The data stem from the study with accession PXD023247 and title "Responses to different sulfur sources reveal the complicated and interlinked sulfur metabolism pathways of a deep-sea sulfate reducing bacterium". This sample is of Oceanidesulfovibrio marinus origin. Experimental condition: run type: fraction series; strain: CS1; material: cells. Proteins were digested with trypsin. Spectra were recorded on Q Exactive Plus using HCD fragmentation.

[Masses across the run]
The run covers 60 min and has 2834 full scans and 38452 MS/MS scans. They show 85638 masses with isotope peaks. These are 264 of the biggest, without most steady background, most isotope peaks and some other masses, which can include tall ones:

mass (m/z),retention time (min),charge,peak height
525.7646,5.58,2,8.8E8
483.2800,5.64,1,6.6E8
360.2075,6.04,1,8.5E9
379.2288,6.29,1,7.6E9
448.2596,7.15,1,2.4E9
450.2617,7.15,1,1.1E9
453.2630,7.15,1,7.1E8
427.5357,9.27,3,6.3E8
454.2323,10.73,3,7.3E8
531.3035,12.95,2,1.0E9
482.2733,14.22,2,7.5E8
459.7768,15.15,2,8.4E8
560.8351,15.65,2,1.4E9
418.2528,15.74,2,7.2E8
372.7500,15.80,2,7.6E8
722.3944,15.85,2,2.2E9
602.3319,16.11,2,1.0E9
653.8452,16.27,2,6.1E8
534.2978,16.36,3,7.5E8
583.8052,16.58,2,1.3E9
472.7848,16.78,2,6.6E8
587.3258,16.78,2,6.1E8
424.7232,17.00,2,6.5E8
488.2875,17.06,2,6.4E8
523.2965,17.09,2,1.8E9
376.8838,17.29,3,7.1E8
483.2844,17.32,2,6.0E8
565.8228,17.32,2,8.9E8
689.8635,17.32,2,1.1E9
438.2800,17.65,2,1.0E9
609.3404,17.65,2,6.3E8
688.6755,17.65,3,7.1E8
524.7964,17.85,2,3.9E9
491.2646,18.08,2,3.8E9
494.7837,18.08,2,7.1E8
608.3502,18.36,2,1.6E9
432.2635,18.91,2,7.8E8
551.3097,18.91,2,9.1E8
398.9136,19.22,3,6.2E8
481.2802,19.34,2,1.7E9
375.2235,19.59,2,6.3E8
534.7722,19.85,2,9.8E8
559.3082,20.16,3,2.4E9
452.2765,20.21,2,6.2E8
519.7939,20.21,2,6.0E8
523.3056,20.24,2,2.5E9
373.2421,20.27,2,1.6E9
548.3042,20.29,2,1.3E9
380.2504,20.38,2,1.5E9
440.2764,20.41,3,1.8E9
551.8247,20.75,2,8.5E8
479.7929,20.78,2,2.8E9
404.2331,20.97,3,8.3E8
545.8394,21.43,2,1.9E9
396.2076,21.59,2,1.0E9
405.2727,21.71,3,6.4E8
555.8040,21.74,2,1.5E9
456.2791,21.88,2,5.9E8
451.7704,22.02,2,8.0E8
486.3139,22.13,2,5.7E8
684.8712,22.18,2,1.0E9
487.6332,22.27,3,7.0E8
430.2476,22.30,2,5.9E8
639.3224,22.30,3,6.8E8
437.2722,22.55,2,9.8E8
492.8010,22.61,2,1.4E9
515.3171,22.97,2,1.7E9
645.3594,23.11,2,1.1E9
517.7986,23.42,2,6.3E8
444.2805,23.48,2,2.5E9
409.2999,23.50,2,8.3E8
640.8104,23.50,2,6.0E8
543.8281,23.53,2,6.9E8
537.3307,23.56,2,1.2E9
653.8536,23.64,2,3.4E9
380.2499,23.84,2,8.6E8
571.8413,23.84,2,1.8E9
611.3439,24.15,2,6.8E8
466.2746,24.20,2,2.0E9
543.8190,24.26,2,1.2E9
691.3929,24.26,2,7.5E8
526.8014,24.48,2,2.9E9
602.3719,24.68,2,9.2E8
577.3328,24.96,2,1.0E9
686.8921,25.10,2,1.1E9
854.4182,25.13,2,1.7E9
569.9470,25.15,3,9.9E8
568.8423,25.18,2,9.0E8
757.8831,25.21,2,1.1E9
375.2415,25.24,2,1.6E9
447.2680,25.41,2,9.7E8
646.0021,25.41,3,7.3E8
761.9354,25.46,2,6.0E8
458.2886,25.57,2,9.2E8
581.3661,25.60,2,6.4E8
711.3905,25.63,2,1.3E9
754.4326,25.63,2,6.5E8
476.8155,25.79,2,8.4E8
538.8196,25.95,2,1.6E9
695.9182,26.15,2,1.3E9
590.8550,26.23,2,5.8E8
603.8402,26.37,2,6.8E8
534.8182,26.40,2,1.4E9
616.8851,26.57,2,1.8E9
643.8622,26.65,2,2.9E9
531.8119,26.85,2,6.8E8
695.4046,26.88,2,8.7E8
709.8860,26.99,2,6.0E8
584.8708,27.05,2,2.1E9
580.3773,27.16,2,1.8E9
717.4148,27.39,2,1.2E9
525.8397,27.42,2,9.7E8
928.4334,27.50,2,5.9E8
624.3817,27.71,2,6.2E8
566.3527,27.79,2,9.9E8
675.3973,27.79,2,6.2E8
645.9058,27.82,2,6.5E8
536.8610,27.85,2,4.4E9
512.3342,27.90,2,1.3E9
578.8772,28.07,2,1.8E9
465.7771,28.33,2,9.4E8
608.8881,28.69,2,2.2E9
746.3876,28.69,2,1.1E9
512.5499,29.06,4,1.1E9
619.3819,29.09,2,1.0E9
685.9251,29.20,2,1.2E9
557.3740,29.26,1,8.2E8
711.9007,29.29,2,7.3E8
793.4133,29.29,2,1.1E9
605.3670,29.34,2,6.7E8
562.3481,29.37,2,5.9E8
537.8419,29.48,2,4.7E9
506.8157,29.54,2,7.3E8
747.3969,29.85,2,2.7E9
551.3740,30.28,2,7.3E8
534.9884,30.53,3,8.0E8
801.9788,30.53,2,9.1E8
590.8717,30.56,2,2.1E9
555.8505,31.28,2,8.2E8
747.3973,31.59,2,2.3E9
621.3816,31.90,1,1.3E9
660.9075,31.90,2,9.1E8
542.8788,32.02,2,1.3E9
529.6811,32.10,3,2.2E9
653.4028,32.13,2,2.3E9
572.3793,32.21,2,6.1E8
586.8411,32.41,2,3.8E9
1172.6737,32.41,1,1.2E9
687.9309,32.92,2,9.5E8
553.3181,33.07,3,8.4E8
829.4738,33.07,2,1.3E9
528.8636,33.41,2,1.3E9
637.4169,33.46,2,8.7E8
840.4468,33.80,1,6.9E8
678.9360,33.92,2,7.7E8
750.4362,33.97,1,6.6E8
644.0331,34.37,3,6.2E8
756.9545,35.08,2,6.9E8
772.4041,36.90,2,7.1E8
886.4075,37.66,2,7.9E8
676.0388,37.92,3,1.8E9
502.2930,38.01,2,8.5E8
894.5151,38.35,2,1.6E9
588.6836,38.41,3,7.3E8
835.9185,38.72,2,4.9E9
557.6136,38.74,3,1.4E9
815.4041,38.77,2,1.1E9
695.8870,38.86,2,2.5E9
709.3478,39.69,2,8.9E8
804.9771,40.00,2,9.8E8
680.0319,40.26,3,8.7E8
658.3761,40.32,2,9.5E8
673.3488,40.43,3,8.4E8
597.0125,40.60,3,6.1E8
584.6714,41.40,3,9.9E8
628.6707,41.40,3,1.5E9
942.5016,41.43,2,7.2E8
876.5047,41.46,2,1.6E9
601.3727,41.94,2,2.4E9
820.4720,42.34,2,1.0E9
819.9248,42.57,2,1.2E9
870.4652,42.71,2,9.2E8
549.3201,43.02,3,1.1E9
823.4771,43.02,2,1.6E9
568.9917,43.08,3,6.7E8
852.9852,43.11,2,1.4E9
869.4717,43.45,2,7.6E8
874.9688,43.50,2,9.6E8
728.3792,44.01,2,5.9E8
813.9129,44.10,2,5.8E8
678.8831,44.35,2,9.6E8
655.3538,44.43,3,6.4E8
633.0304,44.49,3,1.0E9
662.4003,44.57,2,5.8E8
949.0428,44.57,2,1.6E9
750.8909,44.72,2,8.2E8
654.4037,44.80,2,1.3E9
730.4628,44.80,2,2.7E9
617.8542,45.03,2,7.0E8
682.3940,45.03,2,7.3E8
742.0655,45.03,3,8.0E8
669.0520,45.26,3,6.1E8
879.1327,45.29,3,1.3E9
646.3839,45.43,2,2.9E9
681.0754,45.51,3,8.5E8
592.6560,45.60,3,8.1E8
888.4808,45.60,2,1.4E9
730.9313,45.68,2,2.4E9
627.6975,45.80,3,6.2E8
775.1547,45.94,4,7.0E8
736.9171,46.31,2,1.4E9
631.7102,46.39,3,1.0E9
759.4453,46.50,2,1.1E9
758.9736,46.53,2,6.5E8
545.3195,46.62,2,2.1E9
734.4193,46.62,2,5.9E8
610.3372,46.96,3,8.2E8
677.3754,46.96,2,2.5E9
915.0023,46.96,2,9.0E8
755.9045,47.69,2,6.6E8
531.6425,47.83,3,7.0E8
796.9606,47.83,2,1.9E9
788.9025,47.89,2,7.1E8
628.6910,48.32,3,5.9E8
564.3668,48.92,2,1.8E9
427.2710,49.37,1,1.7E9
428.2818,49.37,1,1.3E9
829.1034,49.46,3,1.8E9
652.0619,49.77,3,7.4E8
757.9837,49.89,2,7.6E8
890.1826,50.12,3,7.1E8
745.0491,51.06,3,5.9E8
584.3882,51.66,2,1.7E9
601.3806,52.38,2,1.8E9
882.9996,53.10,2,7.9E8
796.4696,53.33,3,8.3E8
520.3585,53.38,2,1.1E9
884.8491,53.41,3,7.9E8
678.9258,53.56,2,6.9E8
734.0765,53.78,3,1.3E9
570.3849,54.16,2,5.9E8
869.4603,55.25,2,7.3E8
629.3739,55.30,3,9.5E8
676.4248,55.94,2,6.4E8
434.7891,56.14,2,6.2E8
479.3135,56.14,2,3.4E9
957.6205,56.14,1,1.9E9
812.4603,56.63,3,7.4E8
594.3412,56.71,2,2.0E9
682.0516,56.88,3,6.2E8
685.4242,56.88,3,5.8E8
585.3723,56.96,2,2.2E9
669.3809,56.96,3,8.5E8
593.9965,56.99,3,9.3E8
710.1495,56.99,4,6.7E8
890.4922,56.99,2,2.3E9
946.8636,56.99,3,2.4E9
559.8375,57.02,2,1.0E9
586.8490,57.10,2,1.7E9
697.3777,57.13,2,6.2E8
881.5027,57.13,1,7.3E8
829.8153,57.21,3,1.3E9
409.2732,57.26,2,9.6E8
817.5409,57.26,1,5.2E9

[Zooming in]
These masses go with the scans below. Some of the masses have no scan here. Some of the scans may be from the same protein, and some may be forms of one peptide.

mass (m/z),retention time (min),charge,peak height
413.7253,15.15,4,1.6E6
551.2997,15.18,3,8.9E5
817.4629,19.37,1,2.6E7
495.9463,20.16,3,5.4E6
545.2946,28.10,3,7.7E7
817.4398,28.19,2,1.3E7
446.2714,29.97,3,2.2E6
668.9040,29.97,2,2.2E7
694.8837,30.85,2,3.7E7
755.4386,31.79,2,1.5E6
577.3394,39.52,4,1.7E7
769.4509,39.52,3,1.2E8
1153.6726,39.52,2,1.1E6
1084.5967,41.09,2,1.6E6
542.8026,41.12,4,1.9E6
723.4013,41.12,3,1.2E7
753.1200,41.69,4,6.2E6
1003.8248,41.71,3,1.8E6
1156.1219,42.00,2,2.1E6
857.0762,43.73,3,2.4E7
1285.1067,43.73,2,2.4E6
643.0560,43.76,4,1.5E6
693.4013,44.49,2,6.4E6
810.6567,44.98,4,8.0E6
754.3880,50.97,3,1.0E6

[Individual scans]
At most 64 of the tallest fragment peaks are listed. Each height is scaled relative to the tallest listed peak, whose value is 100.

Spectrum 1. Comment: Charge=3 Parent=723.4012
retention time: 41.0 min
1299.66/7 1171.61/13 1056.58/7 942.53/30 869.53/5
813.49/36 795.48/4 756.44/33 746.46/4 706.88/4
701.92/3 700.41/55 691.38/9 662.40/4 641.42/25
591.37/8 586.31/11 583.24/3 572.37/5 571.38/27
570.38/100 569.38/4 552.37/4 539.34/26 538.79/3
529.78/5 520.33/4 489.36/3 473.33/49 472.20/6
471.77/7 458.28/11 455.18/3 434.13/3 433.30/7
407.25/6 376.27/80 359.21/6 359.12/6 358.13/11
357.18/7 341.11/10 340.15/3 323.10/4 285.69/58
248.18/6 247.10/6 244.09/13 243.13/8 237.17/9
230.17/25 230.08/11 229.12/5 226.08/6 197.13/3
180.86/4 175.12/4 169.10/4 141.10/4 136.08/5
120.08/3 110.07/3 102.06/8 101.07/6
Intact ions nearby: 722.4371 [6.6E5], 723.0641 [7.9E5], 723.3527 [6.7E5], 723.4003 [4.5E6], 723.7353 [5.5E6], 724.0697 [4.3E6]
Likeliest peptide: [+229.1629]-EVLELENDQIDAPPK[+229.1629]
Assignment confidence: confident
From: Chemotaxis protein CheW (DQK91_17860, A0A6P1ZCW9)
Ions assigned: 101.07 is Q immonium, 102.06 is E immonium, 141.10 is int(AP-CO), 169.10 is int(AP), 226.08 is int(EN-H2O), 229.12 is int(ID), 230.08 is int(ND), 230.17 is tag ion, 237.17 is y2(2+), 243.13 is int(LE), 244.09 is int(EN), 285.69 is y3(2+), 341.11 is int(END-H2O), 357.18 is int(LEN), 358.13 is int(NDQ), 359.12 is int(END), 359.21 is b1, 376.27 is y1, 458.28 is b2, 472.20 is int(LEND), 473.33 is y2, 552.37 is y3-H2O, 570.38 is y3, 641.42 is y4, 700.41 is b4, 756.44 is y5, 795.48 is b5-H2O, 813.49 is b5, 869.53 is y6, 942.53 is b6, 1056.58 is b7, 1171.61 is b8, 1299.66 is b9

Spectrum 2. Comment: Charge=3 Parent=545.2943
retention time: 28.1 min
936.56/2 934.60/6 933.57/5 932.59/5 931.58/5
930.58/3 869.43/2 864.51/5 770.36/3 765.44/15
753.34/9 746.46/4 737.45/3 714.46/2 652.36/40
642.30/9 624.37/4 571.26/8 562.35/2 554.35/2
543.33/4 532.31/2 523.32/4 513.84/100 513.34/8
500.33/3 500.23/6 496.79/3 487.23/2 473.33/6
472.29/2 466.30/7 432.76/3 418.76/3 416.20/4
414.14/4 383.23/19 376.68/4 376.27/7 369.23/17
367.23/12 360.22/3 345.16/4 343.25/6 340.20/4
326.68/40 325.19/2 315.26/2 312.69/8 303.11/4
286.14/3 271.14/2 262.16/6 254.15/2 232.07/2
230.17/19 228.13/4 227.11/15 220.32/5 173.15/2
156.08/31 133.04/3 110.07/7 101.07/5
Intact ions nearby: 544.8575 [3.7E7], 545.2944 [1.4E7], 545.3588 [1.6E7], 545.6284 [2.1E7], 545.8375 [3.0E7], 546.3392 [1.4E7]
Likeliest peptide: [+229.1629]-HVGEIVQAAC[+57.0215]LAH
Assignment confidence: confident
From: Deoxyguanosinetriphosphate triphosphohydrolase (E8L03_12505, A0ABX6NGE6)
Ions assigned: 101.07 is Q immonium, 110.07 is H immonium, 133.04 is C(cam) immonium, 156.08 is y1, 227.11 is y2, 228.13 is int(VQ), 230.17 is tag ion, 232.07 is int(AC[+57.0215]), 262.16 is b3(2+), 271.14 is int(QAA), 286.14 is y5(2+), 303.11 is int(AAC[+57.0215]), 326.68 is b4(2+), 340.20 is y3, 345.16 is int(AC[+57.0215]L), 367.23 is b1, 383.23 is b5(2+), 416.20 is int(AAC[+57.0215]L), 432.76 is b6(2+), 466.30 is b2, 496.79 is b7(2+), 500.23 is y4, 523.32 is b3, 532.31 is b8(2+), 571.26 is y5, 624.37 is a4, 642.30 is y6, 652.36 is b4, 737.45 is a5, 753.34 is y7-NH3, 765.44 is b5, 770.36 is y7, 864.51 is b6, 869.43 is y8

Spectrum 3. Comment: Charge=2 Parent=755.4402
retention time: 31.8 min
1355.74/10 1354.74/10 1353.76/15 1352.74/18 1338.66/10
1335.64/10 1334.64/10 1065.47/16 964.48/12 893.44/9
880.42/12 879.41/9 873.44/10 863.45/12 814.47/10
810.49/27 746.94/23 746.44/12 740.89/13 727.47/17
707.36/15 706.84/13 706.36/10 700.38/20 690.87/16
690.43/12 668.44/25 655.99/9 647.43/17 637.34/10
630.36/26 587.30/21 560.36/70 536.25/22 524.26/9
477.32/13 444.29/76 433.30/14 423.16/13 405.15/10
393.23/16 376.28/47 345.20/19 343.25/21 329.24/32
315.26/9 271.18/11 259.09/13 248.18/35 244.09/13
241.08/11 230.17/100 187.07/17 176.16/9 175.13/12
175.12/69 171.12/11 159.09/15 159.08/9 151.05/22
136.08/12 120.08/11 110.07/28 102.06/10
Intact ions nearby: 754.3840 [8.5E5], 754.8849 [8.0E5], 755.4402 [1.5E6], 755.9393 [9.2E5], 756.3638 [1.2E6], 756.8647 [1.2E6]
Likeliest peptide: [+229.1629]-DNQIYGLTK[+229.1629]
Assignment confidence: confident
From: 2-oxoacid ferredoxin oxidoreductase (DQK91_21480, A0A6P1ZBS4)
Ions assigned: 136.08 is Y immonium, 230.17 is tag ion, 345.20 is b1, 376.28 is y1, 477.32 is y2, 587.30 is b3, 647.43 is y4, 700.38 is b4, 810.49 is y5, 863.45 is b5

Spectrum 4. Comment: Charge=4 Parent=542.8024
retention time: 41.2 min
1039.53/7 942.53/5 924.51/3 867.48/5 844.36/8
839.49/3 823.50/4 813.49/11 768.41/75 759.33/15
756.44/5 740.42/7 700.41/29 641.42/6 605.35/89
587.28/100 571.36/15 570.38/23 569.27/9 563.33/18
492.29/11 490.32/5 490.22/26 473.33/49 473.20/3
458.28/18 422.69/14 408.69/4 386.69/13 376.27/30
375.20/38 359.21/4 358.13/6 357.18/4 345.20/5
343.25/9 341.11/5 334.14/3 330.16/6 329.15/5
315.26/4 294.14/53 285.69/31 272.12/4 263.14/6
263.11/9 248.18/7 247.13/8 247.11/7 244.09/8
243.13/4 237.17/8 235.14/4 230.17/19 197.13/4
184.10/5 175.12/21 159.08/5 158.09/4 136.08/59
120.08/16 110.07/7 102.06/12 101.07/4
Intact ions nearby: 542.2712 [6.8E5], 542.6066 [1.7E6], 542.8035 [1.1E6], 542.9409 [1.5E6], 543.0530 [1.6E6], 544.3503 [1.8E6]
Same neutral mass as scan 1, in a different charge state and at about the same time. Shared peaks include scan 1's b6, y1, y2, y2(2+), y3, y3(2+), y4 and y5.
Likeliest peptide: [+229.1629]-EVLELENDQIDAPPK[+229.1629]
Assignment confidence: confident
From: Chemotaxis protein CheW (DQK91_17860, A0A6P1ZCW9)
Ions assigned: 101.07 is Q immonium, 102.06 is E immonium, 230.17 is tag ion, 237.17 is y2(2+), 285.69 is y3(2+), 357.18 is int(LEN), 358.13 is int(NDQ), 359.21 is b1, 376.27 is y1, 458.28 is b2, 473.33 is y2, 570.38 is y3, 571.36 is b3, 641.42 is y4, 700.41 is b4, 756.44 is y5, 813.49 is b5, 942.53 is b6

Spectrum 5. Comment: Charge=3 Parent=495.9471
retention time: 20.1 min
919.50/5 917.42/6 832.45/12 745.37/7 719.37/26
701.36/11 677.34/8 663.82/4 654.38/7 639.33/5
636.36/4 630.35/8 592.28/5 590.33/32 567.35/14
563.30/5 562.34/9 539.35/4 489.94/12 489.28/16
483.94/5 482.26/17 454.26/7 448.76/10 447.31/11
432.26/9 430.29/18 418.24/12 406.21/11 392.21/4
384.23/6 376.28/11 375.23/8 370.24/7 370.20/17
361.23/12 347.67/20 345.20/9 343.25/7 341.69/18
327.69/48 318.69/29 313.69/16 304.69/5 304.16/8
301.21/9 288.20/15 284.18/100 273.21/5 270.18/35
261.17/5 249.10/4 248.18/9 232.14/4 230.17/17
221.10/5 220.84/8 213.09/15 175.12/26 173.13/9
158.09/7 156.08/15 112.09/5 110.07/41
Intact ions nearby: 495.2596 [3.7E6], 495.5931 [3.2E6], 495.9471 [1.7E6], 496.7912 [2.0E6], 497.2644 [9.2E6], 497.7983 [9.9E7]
Likeliest peptide: [+229.1629]-LSHSLETASVGR
Assignment confidence: confident
From: Deoxyguanosinetriphosphate triphosphohydrolase (E8L03_12505, A0ABX6NGE6)
Ions assigned: 110.07 is H immonium, 112.09 is R-NH3 immonium, 158.09 is y1-NH3, 175.12 is y1, 230.17 is tag ion, 232.14 is y2, 284.18 is b3(2+), 318.69 is b4-H2O(2+), 327.69 is b4(2+), 343.25 is b1, 375.23 is b5-H2O(2+), 384.23 is b5(2+), 418.24 is y4, 430.29 is b2, 448.76 is b6(2+), 489.28 is y5, 489.94 is precursor-H2O(3+), 539.35 is a3, 567.35 is b3, 590.33 is y6, 636.36 is b4-H2O, 654.38 is b4, 701.36 is y7-H2O, 719.37 is y7, 832.45 is y8

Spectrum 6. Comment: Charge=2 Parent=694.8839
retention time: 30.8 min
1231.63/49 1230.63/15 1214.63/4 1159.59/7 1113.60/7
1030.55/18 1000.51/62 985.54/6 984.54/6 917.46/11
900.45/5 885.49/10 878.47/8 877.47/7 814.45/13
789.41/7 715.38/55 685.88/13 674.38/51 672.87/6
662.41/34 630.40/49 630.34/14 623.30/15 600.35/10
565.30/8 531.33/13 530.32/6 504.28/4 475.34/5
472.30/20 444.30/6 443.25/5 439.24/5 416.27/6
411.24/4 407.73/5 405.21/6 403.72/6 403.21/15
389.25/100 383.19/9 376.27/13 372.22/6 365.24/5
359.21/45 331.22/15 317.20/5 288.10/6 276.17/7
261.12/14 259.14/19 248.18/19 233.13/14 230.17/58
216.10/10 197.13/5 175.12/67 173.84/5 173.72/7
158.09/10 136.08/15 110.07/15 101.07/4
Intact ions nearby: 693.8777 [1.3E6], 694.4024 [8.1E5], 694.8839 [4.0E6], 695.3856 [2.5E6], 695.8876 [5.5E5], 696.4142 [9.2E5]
Likeliest peptide: [+229.1629]-EIQDVADITR
Assignment confidence: confident
From: Chemotaxis protein CheW (DQK91_17860, A0A6P1ZCW9)
Ions assigned: 101.07 is Q immonium, 158.09 is y1-NH3, 175.12 is y1, 230.17 is tag ion, 259.14 is y2-NH3, 276.17 is y2, 331.22 is a1, 359.21 is b1, 372.22 is y3-NH3, 389.25 is y3, 444.30 is a2, 472.30 is b2, 504.28 is y4, 600.35 is b3, 674.38 is y6, 685.88 is precursor-H2O(2+), 715.38 is b4, 789.41 is y7, 814.45 is b5, 885.49 is b6, 900.45 is y8-NH3, 917.46 is y8, 1000.51 is b7, 1030.55 is y9, 1113.60 is b8

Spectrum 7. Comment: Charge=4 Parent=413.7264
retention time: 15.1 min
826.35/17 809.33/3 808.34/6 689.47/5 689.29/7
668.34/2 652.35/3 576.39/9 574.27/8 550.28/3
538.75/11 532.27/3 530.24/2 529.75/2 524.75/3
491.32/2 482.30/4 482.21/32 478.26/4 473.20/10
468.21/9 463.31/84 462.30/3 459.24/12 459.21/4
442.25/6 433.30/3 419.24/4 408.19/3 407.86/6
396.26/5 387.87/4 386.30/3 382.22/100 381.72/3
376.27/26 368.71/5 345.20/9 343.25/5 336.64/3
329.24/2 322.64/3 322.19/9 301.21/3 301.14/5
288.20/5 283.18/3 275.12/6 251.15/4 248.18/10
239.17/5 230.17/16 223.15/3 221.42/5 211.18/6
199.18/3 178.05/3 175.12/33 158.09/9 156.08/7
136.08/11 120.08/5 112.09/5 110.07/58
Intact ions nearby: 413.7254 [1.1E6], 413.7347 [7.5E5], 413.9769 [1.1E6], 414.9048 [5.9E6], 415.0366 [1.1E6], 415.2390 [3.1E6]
Likeliest peptide: [+229.1629]-DNDN[+0.9840]HHLISK[+229.1629]
Assignment confidence: confident
From: Deoxyguanosinetriphosphate triphosphohydrolase (E8L03_12505, A0ABX6NGE6)
Ions assigned: 110.07 is H immonium, 223.15 is y2-H2O(2+), 230.17 is tag ion, 251.15 is int(HL), 275.12 is int(HH), 345.20 is b1, 376.27 is y1, 459.24 is b2, 463.31 is y2, 473.20 is b6-H2O(2+), 482.21 is b6(2+), 482.30 is y6(2+), 529.75 is b7-H2O(2+), 530.24 is b7-NH3(2+), 538.75 is b7(2+), 574.27 is b3, 576.39 is y3, 689.29 is b4, 689.47 is y4, 808.34 is b5-H2O, 809.33 is b5-NH3, 826.35 is b5

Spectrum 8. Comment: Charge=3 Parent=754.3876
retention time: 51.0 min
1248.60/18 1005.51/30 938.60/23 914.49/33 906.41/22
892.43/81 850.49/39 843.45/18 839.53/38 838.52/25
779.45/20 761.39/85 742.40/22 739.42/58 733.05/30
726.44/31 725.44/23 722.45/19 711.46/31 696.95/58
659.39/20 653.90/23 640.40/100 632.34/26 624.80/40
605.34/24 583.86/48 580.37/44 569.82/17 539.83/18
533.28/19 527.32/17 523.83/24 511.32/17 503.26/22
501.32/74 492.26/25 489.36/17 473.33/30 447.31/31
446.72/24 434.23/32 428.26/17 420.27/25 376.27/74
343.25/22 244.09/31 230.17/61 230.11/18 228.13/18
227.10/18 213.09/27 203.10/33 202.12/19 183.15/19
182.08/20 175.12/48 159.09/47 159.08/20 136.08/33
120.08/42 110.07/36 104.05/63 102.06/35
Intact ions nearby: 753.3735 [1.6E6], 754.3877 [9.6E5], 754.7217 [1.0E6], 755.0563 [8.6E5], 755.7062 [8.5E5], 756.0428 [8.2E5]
Likeliest peptide: [+229.1629]-SSEVEMLNEVATHLGM[+15.9949]IR
Assignment confidence: confident
From: Deoxyguanosinetriphosphate triphosphohydrolase (E8L03_12505, A0ABX6NGE6)
Ions assigned: 102.06 is E immonium, 104.05 is M immonium, 110.07 is H immonium, 175.12 is y1, 230.17 is tag ion, 428.26 is y4-CH4SO, 492.26 is y4, 533.28 is b3, 605.34 is y5, 632.34 is b4, 733.05 is precursor-CH4SO(3+), 742.40 is y6, 761.39 is b5, 779.45 is y7-CH4SO, 843.45 is y7, 850.49 is y8-CH4SO, 892.43 is b6, 914.49 is y8, 1005.51 is b7, 1248.60 is b9

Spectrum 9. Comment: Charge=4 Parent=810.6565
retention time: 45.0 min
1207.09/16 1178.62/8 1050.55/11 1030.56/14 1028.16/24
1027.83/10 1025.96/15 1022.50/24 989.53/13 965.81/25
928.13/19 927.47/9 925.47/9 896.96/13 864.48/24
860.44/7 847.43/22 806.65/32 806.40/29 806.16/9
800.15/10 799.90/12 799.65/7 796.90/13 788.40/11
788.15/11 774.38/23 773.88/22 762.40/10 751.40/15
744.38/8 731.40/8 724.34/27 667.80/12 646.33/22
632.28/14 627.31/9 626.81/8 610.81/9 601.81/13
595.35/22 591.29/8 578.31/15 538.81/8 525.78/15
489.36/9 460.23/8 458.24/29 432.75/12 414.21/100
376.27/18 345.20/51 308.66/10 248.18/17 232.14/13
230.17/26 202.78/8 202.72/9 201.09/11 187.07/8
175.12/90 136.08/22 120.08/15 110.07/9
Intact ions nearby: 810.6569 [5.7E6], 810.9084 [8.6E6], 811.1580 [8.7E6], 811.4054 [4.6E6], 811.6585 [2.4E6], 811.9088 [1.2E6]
Likeliest peptide: [+229.1629]-N[+0.9840]DRPNFC[+57.0215]EALVTC[+57.0215]GGELFNK[+229.1629]PADR
Assignment confidence: confident
From: 2-oxoacid ferredoxin oxidoreductase (DQK91_21480, A0A6P1ZBS4)
Ions assigned: 120.08 is F immonium, 175.12 is y1, 187.07 is int(GE), 201.09 is int(EA), 230.17 is tag ion, 308.66 is b3(2+), 345.20 is b1, 414.21 is b5(2+), 458.24 is y4, 460.23 is b2, 538.81 is y7(2+), 595.35 is y8(2+), 632.28 is b8(2+), 667.80 is b9(2+), 724.34 is b10(2+), 773.88 is b11(2+), 774.38 is b11(2+) 13C, 796.90 is y12(2+), 806.16 is precursor-H2O(4+), 806.40 is precursor-NH3(4+), 806.65 is precursor-NH3(4+) 13C, 847.43 is y13(2+), 896.96 is y14(2+), 927.47 is y22(3+), 928.13 is b20(3+), 965.81 is y23(3+), 1022.50 is b23(3+), 1025.96 is b16(2+), 1207.09 is y19(2+)

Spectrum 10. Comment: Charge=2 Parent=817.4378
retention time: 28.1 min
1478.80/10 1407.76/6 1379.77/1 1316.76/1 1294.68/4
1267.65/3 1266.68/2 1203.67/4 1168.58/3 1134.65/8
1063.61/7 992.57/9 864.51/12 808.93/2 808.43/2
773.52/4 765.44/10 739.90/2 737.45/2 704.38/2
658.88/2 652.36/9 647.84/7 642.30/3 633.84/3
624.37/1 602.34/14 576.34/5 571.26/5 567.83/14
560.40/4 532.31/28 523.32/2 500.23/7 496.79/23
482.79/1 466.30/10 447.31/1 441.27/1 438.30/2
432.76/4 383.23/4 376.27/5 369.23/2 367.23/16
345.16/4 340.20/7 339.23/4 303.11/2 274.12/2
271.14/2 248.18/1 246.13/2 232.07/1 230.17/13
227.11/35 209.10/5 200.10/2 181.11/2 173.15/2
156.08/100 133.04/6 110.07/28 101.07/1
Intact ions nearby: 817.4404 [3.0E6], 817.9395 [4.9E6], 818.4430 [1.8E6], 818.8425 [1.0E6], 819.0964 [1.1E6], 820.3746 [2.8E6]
Same neutral mass as scan 2, in a different charge state and at about the same time. Shared peaks include that scan's b7(2+), b8(2+), y1, y2, y3, y4, y5 and y6.
Likeliest peptide: [+229.1629]-HVGEIVQAAC[+57.0215]LAH
Assignment confidence: confident
From: Deoxyguanosinetriphosphate triphosphohydrolase (E8L03_12505, A0ABX6NGE6)
Ions assigned: 101.07 is Q immonium, 110.07 is H immonium, 133.04 is C(cam) immonium, 156.08 is y1, 200.10 is int(QA), 209.10 is y2-H2O, 227.11 is y2, 230.17 is tag ion, 232.07 is int(AC[+57.0215]), 246.13 is int(C[+57.0215]L-CO), 271.14 is int(QAA), 274.12 is int(C[+57.0215]L), 303.11 is int(AAC[+57.0215]), 339.23 is a1, 340.20 is y3, 345.16 is int(AC[+57.0215]L), 367.23 is b1, 432.76 is b6(2+), 438.30 is a2, 466.30 is b2, 496.79 is b7(2+), 500.23 is y4, 523.32 is b3, 532.31 is b8(2+), 567.83 is b9(2+), 571.26 is y5, 624.37 is a4, 642.30 is y6, 647.84 is b10(2+), 652.36 is b4, 704.38 is b11(2+), 737.45 is a5, 739.90 is b12(2+), 765.44 is b5, 808.43 is precursor-H2O(2+), 808.93 is precursor-NH3(2+), 864.51 is b6, 992.57 is b7, 1063.61 is b8, 1134.65 is b9, 1168.58 is y11, 1266.68 is a10, 1267.65 is y12, 1294.68 is b10, 1379.77 is a11, 1407.76 is b11, 1478.80 is b12

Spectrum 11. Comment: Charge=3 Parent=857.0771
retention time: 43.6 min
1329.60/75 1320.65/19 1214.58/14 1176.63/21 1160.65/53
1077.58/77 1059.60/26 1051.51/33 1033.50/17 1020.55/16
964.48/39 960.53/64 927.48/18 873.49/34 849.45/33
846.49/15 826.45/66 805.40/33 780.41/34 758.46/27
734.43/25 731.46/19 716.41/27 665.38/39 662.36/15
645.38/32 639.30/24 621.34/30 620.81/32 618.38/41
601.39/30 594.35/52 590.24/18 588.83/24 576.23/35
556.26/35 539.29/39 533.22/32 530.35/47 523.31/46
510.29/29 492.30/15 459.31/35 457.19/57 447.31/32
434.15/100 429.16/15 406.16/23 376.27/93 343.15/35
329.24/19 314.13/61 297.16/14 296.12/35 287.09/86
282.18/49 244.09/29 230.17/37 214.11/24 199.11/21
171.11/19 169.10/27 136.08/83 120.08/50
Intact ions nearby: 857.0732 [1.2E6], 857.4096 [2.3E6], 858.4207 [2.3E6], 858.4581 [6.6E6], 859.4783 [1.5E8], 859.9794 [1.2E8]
Likeliest peptide: [+229.1629]-VYELDDSYDPTDFDAAM[+15.9949]K[+229.1629]
Assignment confidence: confident
From: 2-oxoacid ferredoxin oxidoreductase (DQK91_21480, A0A6P1ZBS4)
Ions assigned: 120.08 is F immonium, 136.08 is Y immonium, 230.17 is tag ion, 296.12 is int(DPT-H2O), 314.13 is int(DPT), 329.24 is b1, 376.27 is y1, 429.16 is int(DPTD), 459.31 is y2-CH4SO, 492.30 is b2, 523.31 is y2, 530.35 is y3-CH4SO, 576.23 is int(PTDFD), 594.35 is y3, 601.39 is y4-CH4SO, 620.81 is y9(2+), 621.34 is b3, 665.38 is y4, 716.41 is b4-H2O, 734.43 is b4, 780.41 is y5, 849.45 is b5, 927.48 is y6, 964.48 is b6, 1033.50 is b7-H2O, 1051.51 is b7, 1214.58 is b8, 1329.60 is b9

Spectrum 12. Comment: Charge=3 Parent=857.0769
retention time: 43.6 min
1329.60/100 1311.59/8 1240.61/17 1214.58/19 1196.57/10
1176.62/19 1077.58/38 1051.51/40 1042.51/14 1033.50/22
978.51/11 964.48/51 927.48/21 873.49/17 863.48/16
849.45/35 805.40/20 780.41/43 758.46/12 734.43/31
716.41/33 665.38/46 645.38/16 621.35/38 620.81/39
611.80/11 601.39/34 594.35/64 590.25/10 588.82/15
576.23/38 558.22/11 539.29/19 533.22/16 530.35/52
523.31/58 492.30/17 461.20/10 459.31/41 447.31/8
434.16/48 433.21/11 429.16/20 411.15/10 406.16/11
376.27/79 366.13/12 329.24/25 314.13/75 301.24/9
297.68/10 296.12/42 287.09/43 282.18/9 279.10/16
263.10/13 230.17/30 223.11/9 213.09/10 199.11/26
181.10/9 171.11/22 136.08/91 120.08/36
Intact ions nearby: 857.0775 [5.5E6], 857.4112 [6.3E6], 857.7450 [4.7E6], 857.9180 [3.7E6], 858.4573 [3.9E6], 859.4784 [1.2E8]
Same precursor as scan 11 and at about the same time. Recurring here: scan 11's b9, y1, y2, y3, y4, y5, y6 and y9(2+).
Likeliest peptide: [+229.1629]-VYELDDSYDPTDFDAAM[+15.9949]K[+229.1629]
Assignment confidence: confident
From: 2-oxoacid ferredoxin oxidoreductase (DQK91_21480, A0A6P1ZBS4)
Ions assigned: 120.08 is F immonium, 136.08 is Y immonium, 171.11 is int(PT-CO), 181.10 is int(PT-H2O), 199.11 is int(PT), 213.09 is int(DP), 230.17 is tag ion, 263.10 is int(DF), 279.10 is int(YD), 296.12 is int(DPT-H2O), 297.68 is y3(2+), 301.24 is a1, 314.13 is int(DPT), 329.24 is b1, 366.13 is int(DSY), 376.27 is y1, 429.16 is int(DPTD), 459.31 is y2-CH4SO, 461.20 is int(PTDF), 492.30 is b2, 523.31 is y2, 530.35 is y3-CH4SO, 576.23 is int(PTDFD), 594.35 is y3, 601.39 is y4-CH4SO, 611.80 is y9-H2O(2+), 620.81 is y9(2+), 665.38 is y4, 716.41 is b4-H2O, 734.43 is b4, 780.41 is y5, 849.45 is b5, 863.48 is y6-CH4SO, 927.48 is y6, 964.48 is b6, 978.51 is y7-CH4SO, 1033.50 is b7-H2O, 1042.51 is y7, 1051.51 is b7, 1196.57 is b8-H2O, 1214.58 is b8, 1240.61 is y9, 1311.59 is b9-H2O, 1329.60 is b9

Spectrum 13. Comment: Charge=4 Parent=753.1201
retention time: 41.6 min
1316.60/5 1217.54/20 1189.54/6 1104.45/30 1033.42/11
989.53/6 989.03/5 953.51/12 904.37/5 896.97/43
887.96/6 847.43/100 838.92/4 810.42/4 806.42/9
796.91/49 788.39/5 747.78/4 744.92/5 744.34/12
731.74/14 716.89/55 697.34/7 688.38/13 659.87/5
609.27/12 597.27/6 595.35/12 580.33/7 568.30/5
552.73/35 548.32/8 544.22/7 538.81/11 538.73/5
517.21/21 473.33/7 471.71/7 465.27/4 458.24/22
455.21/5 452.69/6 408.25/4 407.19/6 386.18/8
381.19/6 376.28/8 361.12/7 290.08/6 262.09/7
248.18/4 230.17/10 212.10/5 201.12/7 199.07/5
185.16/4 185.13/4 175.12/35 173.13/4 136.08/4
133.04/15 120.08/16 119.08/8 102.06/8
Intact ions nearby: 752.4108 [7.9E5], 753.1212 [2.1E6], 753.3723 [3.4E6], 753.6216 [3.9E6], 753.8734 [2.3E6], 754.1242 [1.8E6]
Against scan 9, the neutral mass is about 230.15 Da lighter. Recurring here: scan 9's y1, y4, y7(2+), y8(2+), y12(2+), y13(2+) and y14(2+). Shifted by that mass, divided by the ion's charge: scan 9's b8(2+) to 517.21, b9(2+) to 552.73, b10(2+) to 609.27.
Likeliest peptide: NDRPNFC[+57.0215]EALVTC[+57.0215]GGELFNK[+229.1629]PADR
Assignment confidence: confident
From: 2-oxoacid ferredoxin oxidoreductase (DQK91_21480, A0A6P1ZBS4)
Ions assigned: 102.06 is E immonium, 120.08 is F immonium, 133.04 is C(cam) immonium, 173.13 is int(VT-CO), 175.12 is y1, 185.13 is int(AL), 201.12 is int(VT), 212.10 is int(PN), 230.17 is tag ion, 262.09 is int(TC[+57.0215]), 290.08 is int(C[+57.0215]E), 361.12 is int(C[+57.0215]EA), 386.18 is b3, 408.25 is y5(2+), 452.69 is b7(2+), 458.24 is y4, 465.27 is y6(2+), 517.21 is b8(2+), 538.81 is y7(2+), 544.22 is b9-NH3(2+), 552.73 is b9(2+), 595.35 is y8(2+), 597.27 is b5, 609.27 is b10(2+), 659.87 is y9(2+), 688.38 is y10(2+), 716.89 is y11(2+), 744.34 is b6, 788.39 is y12-NH3(2+), 796.91 is y12(2+), 838.92 is y13-NH3(2+), 847.43 is y13(2+), 887.96 is y14-H2O(2+), 896.97 is y14(2+), 904.37 is b7, 953.51 is y15(2+), 989.03 is y16(2+), 989.53 is y16(2+) 13C, 1033.42 is b8, 1104.45 is b9, 1189.54 is a10, 1217.54 is b10, 1316.60 is b11

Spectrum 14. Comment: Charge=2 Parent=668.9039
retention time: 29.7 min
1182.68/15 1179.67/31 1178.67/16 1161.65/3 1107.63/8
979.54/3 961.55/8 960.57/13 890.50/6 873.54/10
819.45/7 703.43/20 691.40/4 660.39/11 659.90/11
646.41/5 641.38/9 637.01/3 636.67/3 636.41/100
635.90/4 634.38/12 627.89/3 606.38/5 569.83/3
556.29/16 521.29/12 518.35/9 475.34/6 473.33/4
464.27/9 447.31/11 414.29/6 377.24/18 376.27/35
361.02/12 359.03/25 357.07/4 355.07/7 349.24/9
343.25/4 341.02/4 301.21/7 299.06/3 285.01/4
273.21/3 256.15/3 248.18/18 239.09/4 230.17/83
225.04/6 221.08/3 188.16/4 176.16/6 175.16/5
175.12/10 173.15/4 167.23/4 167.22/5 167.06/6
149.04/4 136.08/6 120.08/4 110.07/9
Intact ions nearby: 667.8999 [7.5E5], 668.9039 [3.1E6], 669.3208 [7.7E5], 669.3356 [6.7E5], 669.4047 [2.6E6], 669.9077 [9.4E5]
Likeliest peptide: [+229.1629]-FSGIGQAAK[+229.1629]
Assignment confidence: confident
From: 2-oxoacid ferredoxin oxidoreductase (DQK91_21480, A0A6P1ZBS4)
Ions assigned: 120.08 is F immonium, 230.17 is tag ion, 349.24 is a1, 376.27 is y1, 377.24 is b1, 447.31 is y2, 464.27 is b2, 518.35 is y3, 521.29 is b3, 606.38 is a4, 634.38 is b4, 646.41 is y4, 659.90 is precursor-H2O(2+), 660.39 is precursor-NH3(2+), 691.40 is b5, 703.43 is y5, 819.45 is b6, 873.54 is y7, 890.50 is b7, 960.57 is y8

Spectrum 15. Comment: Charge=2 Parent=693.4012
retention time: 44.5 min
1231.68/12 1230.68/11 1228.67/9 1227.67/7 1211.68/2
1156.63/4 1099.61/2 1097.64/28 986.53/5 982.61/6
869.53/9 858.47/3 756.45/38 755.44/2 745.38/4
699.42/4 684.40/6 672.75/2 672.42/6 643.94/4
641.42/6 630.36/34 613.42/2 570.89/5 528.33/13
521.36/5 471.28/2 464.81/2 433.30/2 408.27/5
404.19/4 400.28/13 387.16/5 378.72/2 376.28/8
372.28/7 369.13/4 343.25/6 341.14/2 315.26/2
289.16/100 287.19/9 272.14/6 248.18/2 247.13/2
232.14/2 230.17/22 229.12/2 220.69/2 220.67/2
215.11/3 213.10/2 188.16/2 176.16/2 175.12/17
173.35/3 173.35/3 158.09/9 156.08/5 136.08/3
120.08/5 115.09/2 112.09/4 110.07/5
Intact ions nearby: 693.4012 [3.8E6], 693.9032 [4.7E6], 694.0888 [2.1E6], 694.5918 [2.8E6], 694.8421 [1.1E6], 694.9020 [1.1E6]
Likeliest peptide: [+229.1629]-GIQIDLLDGGR
Assignment confidence: confident
From: Deoxyguanosinetriphosphate triphosphohydrolase (E8L03_12505, A0ABX6NGE6)
Ions assigned: 112.09 is R-NH3 immonium, 158.09 is y1-NH3, 175.12 is y1, 215.11 is y2-NH3, 229.12 is int(ID), 230.17 is tag ion, 232.14 is y2, 272.14 is y3-NH3, 287.19 is b1, 289.16 is y3, 372.28 is a2, 387.16 is y4-NH3, 400.28 is b2, 404.19 is y4, 528.33 is b3, 613.42 is a4, 630.36 is y6, 641.42 is b4, 684.40 is precursor-H2O(2+), 745.38 is y7, 756.45 is b5, 858.47 is y8, 869.53 is b6, 982.61 is b7, 986.53 is y9, 1097.64 is b8, 1099.61 is y10, 1211.68 is b10

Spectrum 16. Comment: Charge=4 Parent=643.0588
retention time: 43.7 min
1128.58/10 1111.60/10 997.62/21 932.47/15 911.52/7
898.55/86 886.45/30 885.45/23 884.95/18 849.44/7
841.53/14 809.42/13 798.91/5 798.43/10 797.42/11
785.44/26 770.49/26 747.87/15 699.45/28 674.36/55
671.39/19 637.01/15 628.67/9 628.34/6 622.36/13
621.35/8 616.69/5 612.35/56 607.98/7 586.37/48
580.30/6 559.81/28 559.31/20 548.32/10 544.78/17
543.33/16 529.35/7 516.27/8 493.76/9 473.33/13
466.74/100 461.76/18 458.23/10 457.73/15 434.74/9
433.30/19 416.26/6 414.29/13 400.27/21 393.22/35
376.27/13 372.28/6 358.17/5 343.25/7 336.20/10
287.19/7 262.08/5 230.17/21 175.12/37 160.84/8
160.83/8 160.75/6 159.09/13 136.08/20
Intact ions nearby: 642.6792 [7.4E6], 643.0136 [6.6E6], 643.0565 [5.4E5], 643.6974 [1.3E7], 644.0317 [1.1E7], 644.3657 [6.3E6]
Same neutral mass as scan 11, in a different charge state and at about the same time. Shared peaks include that scan's b3, b5 and y1.
Likeliest peptide: [+229.1629]-VYELDDSYDPTDFDAAM[+15.9949]K[+229.1629]
Assignment confidence: tentative
From: 2-oxoacid ferredoxin oxidoreductase (DQK91_21480, A0A6P1ZBS4), if the peptide is right
Ions assigned: 136.08 is Y immonium, 230.17 is tag ion, 376.27 is y1, 621.35 is b3, 849.44 is b5

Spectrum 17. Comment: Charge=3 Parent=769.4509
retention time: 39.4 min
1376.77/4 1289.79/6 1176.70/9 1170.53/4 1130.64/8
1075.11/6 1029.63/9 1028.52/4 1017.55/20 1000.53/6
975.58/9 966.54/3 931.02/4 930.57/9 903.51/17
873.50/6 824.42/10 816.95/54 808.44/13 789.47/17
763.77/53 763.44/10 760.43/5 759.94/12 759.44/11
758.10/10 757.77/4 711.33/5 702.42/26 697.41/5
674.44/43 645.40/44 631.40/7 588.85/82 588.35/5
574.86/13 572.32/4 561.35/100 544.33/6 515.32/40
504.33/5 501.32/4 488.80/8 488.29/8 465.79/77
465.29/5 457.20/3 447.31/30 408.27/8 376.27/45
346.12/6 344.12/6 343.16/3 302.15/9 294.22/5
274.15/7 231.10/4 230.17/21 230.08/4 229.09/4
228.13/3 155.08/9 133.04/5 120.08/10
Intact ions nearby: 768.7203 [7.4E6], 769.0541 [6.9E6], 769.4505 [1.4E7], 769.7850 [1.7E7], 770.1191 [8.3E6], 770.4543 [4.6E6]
Likeliest peptide: [+229.1629]-K[+229.1629]VEDVFLNNDINAK[+229.1629]
Assignment confidence: confident
From: Deoxyguanosinetriphosphate triphosphohydrolase (E8L03_12505, A0ABX6NGE6)
Ions assigned: 120.08 is F immonium, 228.13 is int(LN), 229.09 is int(NN), 230.08 is int(ND), 230.17 is tag ion, 294.22 is b1(2+), 343.16 is int(NDI), 344.12 is int(NND), 376.27 is y1, 408.27 is b3(2+), 447.31 is y2, 457.20 is int(LNND), 465.79 is b4(2+), 515.32 is b5(2+), 544.33 is y3-NH3, 561.35 is y3, 588.85 is b6(2+), 645.40 is b7(2+), 674.44 is y4, 702.42 is b8(2+), 759.44 is b9(2+), 759.94 is b9(2+) 13C, 763.44 is precursor-H2O(3+), 763.77 is precursor-NH3(3+), 789.47 is y5, 808.44 is b10-NH3(2+), 816.95 is b10(2+), 873.50 is b11(2+), 903.51 is y6, 1000.53 is y7-NH3, 1017.55 is y7, 1029.63 is b5, 1130.64 is y8, 1176.70 is b6, 1289.79 is b7, 1376.77 is y10

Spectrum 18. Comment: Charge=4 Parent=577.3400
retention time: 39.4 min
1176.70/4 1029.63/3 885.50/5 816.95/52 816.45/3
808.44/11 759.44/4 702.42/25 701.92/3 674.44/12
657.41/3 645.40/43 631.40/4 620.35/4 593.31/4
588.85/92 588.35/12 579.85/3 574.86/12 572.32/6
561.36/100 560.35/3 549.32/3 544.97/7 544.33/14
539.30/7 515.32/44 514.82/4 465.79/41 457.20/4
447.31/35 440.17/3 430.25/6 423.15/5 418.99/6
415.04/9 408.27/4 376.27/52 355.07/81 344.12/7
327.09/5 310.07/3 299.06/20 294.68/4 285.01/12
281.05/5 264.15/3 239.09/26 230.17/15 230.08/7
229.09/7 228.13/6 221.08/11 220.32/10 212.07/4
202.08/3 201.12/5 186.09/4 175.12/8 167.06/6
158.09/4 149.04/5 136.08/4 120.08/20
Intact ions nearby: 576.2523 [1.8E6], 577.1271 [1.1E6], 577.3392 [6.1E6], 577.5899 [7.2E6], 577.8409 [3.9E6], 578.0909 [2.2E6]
The same neutral mass as scan 17, at another charge and at about the same time. Shared peaks include that scan's b7(2+), b8(2+), b9(2+), b10(2+), y1, y2, y3 and y4.
Likeliest peptide: [+229.1629]-K[+229.1629]VEDVFLNNDINAK[+229.1629]
Assignment confidence: confident
From: Deoxyguanosinetriphosphate triphosphohydrolase (E8L03_12505, A0ABX6NGE6)
Ions assigned: 120.08 is F immonium, 158.09 is int(NA-CO), 186.09 is int(NA), 202.08 is int(ND-CO), 228.13 is int(LN), 229.09 is int(NN), 230.08 is int(ND), 230.17 is tag ion, 344.12 is int(NND), 376.27 is y1, 408.27 is b3(2+), 447.31 is y2, 457.20 is int(LNND), 465.79 is b4(2+), 515.32 is b5(2+), 544.33 is y3-NH3, 561.36 is y3, 579.85 is b6-H2O(2+), 588.85 is b6(2+), 645.40 is b7(2+), 657.41 is y4-NH3, 674.44 is y4, 702.42 is b8(2+), 759.44 is b9(2+), 808.44 is b10-NH3(2+), 816.95 is b10(2+), 885.50 is y6-H2O, 1029.63 is b5, 1176.70 is b6

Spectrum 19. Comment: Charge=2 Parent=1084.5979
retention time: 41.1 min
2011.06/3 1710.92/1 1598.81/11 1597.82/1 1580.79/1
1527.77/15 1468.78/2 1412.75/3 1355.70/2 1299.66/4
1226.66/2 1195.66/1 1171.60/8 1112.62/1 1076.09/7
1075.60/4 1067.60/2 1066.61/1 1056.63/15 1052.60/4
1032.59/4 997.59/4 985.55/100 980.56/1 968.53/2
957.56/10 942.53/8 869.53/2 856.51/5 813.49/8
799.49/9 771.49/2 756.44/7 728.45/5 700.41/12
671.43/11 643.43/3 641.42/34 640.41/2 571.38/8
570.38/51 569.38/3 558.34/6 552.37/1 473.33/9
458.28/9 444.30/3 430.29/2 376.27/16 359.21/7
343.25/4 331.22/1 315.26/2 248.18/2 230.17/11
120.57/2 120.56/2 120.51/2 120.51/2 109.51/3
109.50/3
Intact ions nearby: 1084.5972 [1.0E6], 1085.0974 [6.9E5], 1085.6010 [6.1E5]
Same neutral mass as scan 1, in a different charge state and at about the same time. Shared peaks include scan 1's b8, b9, y1, y2, y3, y4, y5 and y6.
Likeliest peptide: [+229.1629]-EVLELENDQIDAPPK[+229.1629]
Assignment confidence: confident
From: Chemotaxis protein CheW (DQK91_17860, A0A6P1ZCW9)
Ions assigned: 230.17 is tag ion, 331.22 is a1, 359.21 is b1, 376.27 is y1, 430.29 is a2, 458.28 is b2, 473.33 is y2, 552.37 is y3-H2O, 570.38 is y3, 641.42 is y4, 700.41 is b4, 756.44 is y5, 813.49 is b5, 869.53 is y6, 942.53 is b6, 980.56 is y7-NH3, 997.59 is y7, 1075.60 is precursor-H2O(2+), 1076.09 is precursor-NH3(2+), 1112.62 is y8, 1171.60 is b8, 1226.66 is y9, 1299.66 is b9, 1355.70 is y10, 1412.75 is b10, 1468.78 is y11, 1527.77 is b11, 1580.79 is b12-H2O, 1597.82 is y12, 1598.81 is b12, 1710.92 is y13

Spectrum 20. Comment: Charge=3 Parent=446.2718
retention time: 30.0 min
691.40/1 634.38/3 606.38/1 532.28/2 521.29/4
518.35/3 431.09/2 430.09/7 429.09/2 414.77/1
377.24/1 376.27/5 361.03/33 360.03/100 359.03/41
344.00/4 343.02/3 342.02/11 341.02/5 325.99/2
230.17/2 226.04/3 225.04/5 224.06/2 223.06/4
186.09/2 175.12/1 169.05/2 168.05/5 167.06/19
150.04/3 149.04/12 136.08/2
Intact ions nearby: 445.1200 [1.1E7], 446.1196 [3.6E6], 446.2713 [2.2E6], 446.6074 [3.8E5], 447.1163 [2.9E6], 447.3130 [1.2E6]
Same neutral mass as scan 14, at another charge and at about the same time. The peaks in common include scan 14's b1, b3, b4, b5, y1 and y3.
Likeliest peptide: [+229.1629]-FSGIGQAAK[+229.1629]
Assignment confidence: fairly confident
From: 2-oxoacid ferredoxin oxidoreductase (DQK91_21480, A0A6P1ZBS4)
Ions assigned: 230.17 is tag ion, 376.27 is y1, 377.24 is b1, 518.35 is y3, 521.29 is b3, 606.38 is a4, 634.38 is b4, 691.40 is b5

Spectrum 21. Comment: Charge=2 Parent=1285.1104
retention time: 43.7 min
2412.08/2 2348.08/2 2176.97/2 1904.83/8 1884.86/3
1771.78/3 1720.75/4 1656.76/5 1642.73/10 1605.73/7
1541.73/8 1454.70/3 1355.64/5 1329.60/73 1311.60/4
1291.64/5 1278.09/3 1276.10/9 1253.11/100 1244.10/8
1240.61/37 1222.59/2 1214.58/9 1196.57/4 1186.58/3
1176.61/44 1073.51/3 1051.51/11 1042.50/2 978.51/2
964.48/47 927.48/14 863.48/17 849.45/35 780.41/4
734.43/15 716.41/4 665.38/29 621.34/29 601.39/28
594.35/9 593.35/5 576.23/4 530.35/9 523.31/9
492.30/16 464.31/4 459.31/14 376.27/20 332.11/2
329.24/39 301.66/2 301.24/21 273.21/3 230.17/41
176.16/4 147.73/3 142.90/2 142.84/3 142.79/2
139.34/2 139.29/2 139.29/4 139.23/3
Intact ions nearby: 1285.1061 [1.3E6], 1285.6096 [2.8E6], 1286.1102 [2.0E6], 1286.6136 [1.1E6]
Same neutral mass as scan 12, in a different charge state and at about the same time. Recurring here: scan 12's y1, y2, y3, y4, y5, y6, y7 and y9.
Likeliest peptide: [+229.1629]-VYELDDSYDPTDFDAAM[+15.9949]K[+229.1629]
Assignment confidence: confident
From: 2-oxoacid ferredoxin oxidoreductase (DQK91_21480, A0A6P1ZBS4)
Ions assigned: 230.17 is tag ion, 301.24 is a1, 329.24 is b1, 376.27 is y1, 459.31 is y2-CH4SO, 464.31 is a2, 492.30 is b2, 523.31 is y2, 530.35 is y3-CH4SO, 576.23 is int(PTDFD), 593.35 is a3, 594.35 is y3, 601.39 is y4-CH4SO, 621.34 is b3, 665.38 is y4, 716.41 is b4-H2O, 734.43 is b4, 780.41 is y5, 849.45 is b5, 863.48 is y6-CH4SO, 927.48 is y6, 964.48 is b6, 978.51 is y7-CH4SO, 1042.50 is y7, 1051.51 is b7, 1176.61 is y9-CH4SO, 1186.58 is a8, 1196.57 is b8-H2O, 1214.58 is b8, 1222.59 is y9-H2O, 1240.61 is y9, 1253.11 is precursor-CH4SO(2+), 1276.10 is precursor-H2O(2+), 1291.64 is y10-CH4SO, 1311.60 is b9-H2O, 1329.60 is b9, 1355.64 is y10, 1454.70 is y11-CH4SO, 1541.73 is y12-CH4SO, 1605.73 is y12, 1642.73 is b12, 1656.76 is y13-CH4SO, 1720.75 is y13, 1771.78 is b13-H2O, 1884.86 is y15-CH4SO, 1904.83 is b14, 2176.97 is y17-CH4SO

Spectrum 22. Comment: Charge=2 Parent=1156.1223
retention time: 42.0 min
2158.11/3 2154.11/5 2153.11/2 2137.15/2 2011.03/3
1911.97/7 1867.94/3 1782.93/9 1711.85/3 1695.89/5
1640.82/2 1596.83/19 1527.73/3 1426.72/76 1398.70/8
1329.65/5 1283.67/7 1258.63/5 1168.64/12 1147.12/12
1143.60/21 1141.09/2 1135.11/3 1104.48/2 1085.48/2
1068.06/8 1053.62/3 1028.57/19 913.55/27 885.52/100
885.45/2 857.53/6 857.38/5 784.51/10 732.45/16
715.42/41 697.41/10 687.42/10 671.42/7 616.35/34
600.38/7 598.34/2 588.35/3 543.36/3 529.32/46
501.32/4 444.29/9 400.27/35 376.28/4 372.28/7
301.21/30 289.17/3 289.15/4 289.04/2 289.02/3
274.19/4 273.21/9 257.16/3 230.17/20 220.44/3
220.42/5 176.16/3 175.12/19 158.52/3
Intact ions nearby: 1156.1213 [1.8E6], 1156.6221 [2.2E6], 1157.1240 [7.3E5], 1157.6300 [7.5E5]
Likeliest peptide: no reliable match

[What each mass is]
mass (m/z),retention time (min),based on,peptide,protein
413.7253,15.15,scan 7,[+229.1629]-DNDN[+0.9840]HHLISK[+229.1629],Deoxyguanosinetriphosphate triphosphohydrolase (A0ABX6NGE6)
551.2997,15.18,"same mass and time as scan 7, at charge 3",[+229.1629]-DNDN[+0.9840]HHLISK[+229.1629],Deoxyguanosinetriphosphate triphosphohydrolase (A0ABX6NGE6)
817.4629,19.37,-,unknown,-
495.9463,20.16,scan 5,[+229.1629]-LSHSLETASVGR,Deoxyguanosinetriphosphate triphosphohydrolase (A0ABX6NGE6)
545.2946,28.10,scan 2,[+229.1629]-HVGEIVQAAC[+57.0215]LAH,Deoxyguanosinetriphosphate triphosphohydrolase (A0ABX6NGE6)
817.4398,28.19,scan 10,[+229.1629]-HVGEIVQAAC[+57.0215]LAH,Deoxyguanosinetriphosphate triphosphohydrolase (A0ABX6NGE6)
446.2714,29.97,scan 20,[+229.1629]-FSGIGQAAK[+229.1629],2-oxoacid ferredoxin oxidoreductase (A0A6P1ZBS4)
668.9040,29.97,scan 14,[+229.1629]-FSGIGQAAK[+229.1629],2-oxoacid ferredoxin oxidoreductase (A0A6P1ZBS4)
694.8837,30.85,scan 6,[+229.1629]-EIQDVADITR,Chemotaxis protein CheW (A0A6P1ZCW9)
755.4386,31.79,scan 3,[+229.1629]-DNQIYGLTK[+229.1629],2-oxoacid ferredoxin oxidoreductase (A0A6P1ZBS4)
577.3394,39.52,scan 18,[+229.1629]-K[+229.1629]VEDVFLNNDINAK[+229.1629],Deoxyguanosinetriphosphate triphosphohydrolase (A0ABX6NGE6)
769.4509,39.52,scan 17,[+229.1629]-K[+229.1629]VEDVFLNNDINAK[+229.1629],Deoxyguanosinetriphosphate triphosphohydrolase (A0ABX6NGE6)
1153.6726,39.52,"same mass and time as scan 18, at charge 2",[+229.1629]-K[+229.1629]VEDVFLNNDINAK[+229.1629],Deoxyguanosinetriphosphate triphosphohydrolase (A0ABX6NGE6)
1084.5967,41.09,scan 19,[+229.1629]-EVLELENDQIDAPPK[+229.1629],Chemotaxis protein CheW (A0A6P1ZCW9)
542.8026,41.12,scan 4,[+229.1629]-EVLELENDQIDAPPK[+229.1629],Chemotaxis protein CheW (A0A6P1ZCW9)
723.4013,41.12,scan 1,[+229.1629]-EVLELENDQIDAPPK[+229.1629],Chemotaxis protein CheW (A0A6P1ZCW9)
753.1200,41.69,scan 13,NDRPNFC[+57.0215]EALVTC[+57.0215]GGELFNK[+229.1629]PADR,2-oxoacid ferredoxin oxidoreductase (A0A6P1ZBS4)
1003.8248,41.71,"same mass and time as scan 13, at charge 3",NDRPNFC[+57.0215]EALVTC[+57.0215]GGELFNK[+229.1629]PADR,2-oxoacid ferredoxin oxidoreductase (A0A6P1ZBS4)
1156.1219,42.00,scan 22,unknown,-
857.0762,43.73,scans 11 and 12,[+229.1629]-VYELDDSYDPTDFDAAM[+15.9949]K[+229.1629],2-oxoacid ferredoxin oxidoreductase (A0A6P1ZBS4)
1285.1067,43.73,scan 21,[+229.1629]-VYELDDSYDPTDFDAAM[+15.9949]K[+229.1629],2-oxoacid ferredoxin oxidoreductase (A0A6P1ZBS4)
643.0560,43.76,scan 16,[+229.1629]-VYELDDSYDPTDFDAAM[+15.9949]K[+229.1629] (uncertain),"2-oxoacid ferredoxin oxidoreductase (A0A6P1ZBS4), if the peptide is right"
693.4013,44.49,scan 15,[+229.1629]-GIQIDLLDGGR,Deoxyguanosinetriphosphate triphosphohydrolase (A0ABX6NGE6)
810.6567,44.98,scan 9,[+229.1629]-N[+0.9840]DRPNFC[+57.0215]EALVTC[+57.0215]GGELFNK[+229.1629]PADR,2-oxoacid ferredoxin oxidoreductase (A0A6P1ZBS4)
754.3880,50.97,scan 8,[+229.1629]-SSEVEMLNEVATHLGM[+15.9949]IR,Deoxyguanosinetriphosphate triphosphohydrolase (A0ABX6NGE6)

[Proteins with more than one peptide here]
- Scans 1, 4, 6 and 19: 2 peptides of Chemotaxis protein CheW (DQK91_17860, A0A6P1ZCW9). These scans cover residues 41-50 and 114-128 of its 179 residues.
- Scans 2, 5, 7, 8, 10, 15, 17 and 18: 6 peptides of Deoxyguanosinetriphosphate triphosphohydrolase (E8L03_12505, A0ABX6NGE6). These scans cover residues 28-38, 76-87, 96-122, 143-152 and 218-235 of its 463 residues.
- Scans 3, 9, 11, 12, 13, 14, 20 and 21: 4 peptides of 2-oxoacid ferredoxin oxidoreductase (DQK91_21480, A0A6P1ZBS4). These scans cover residues 44-52, 118-126, 214-231 and 248-271 of its 282 residues. Scan 16 may belong here too.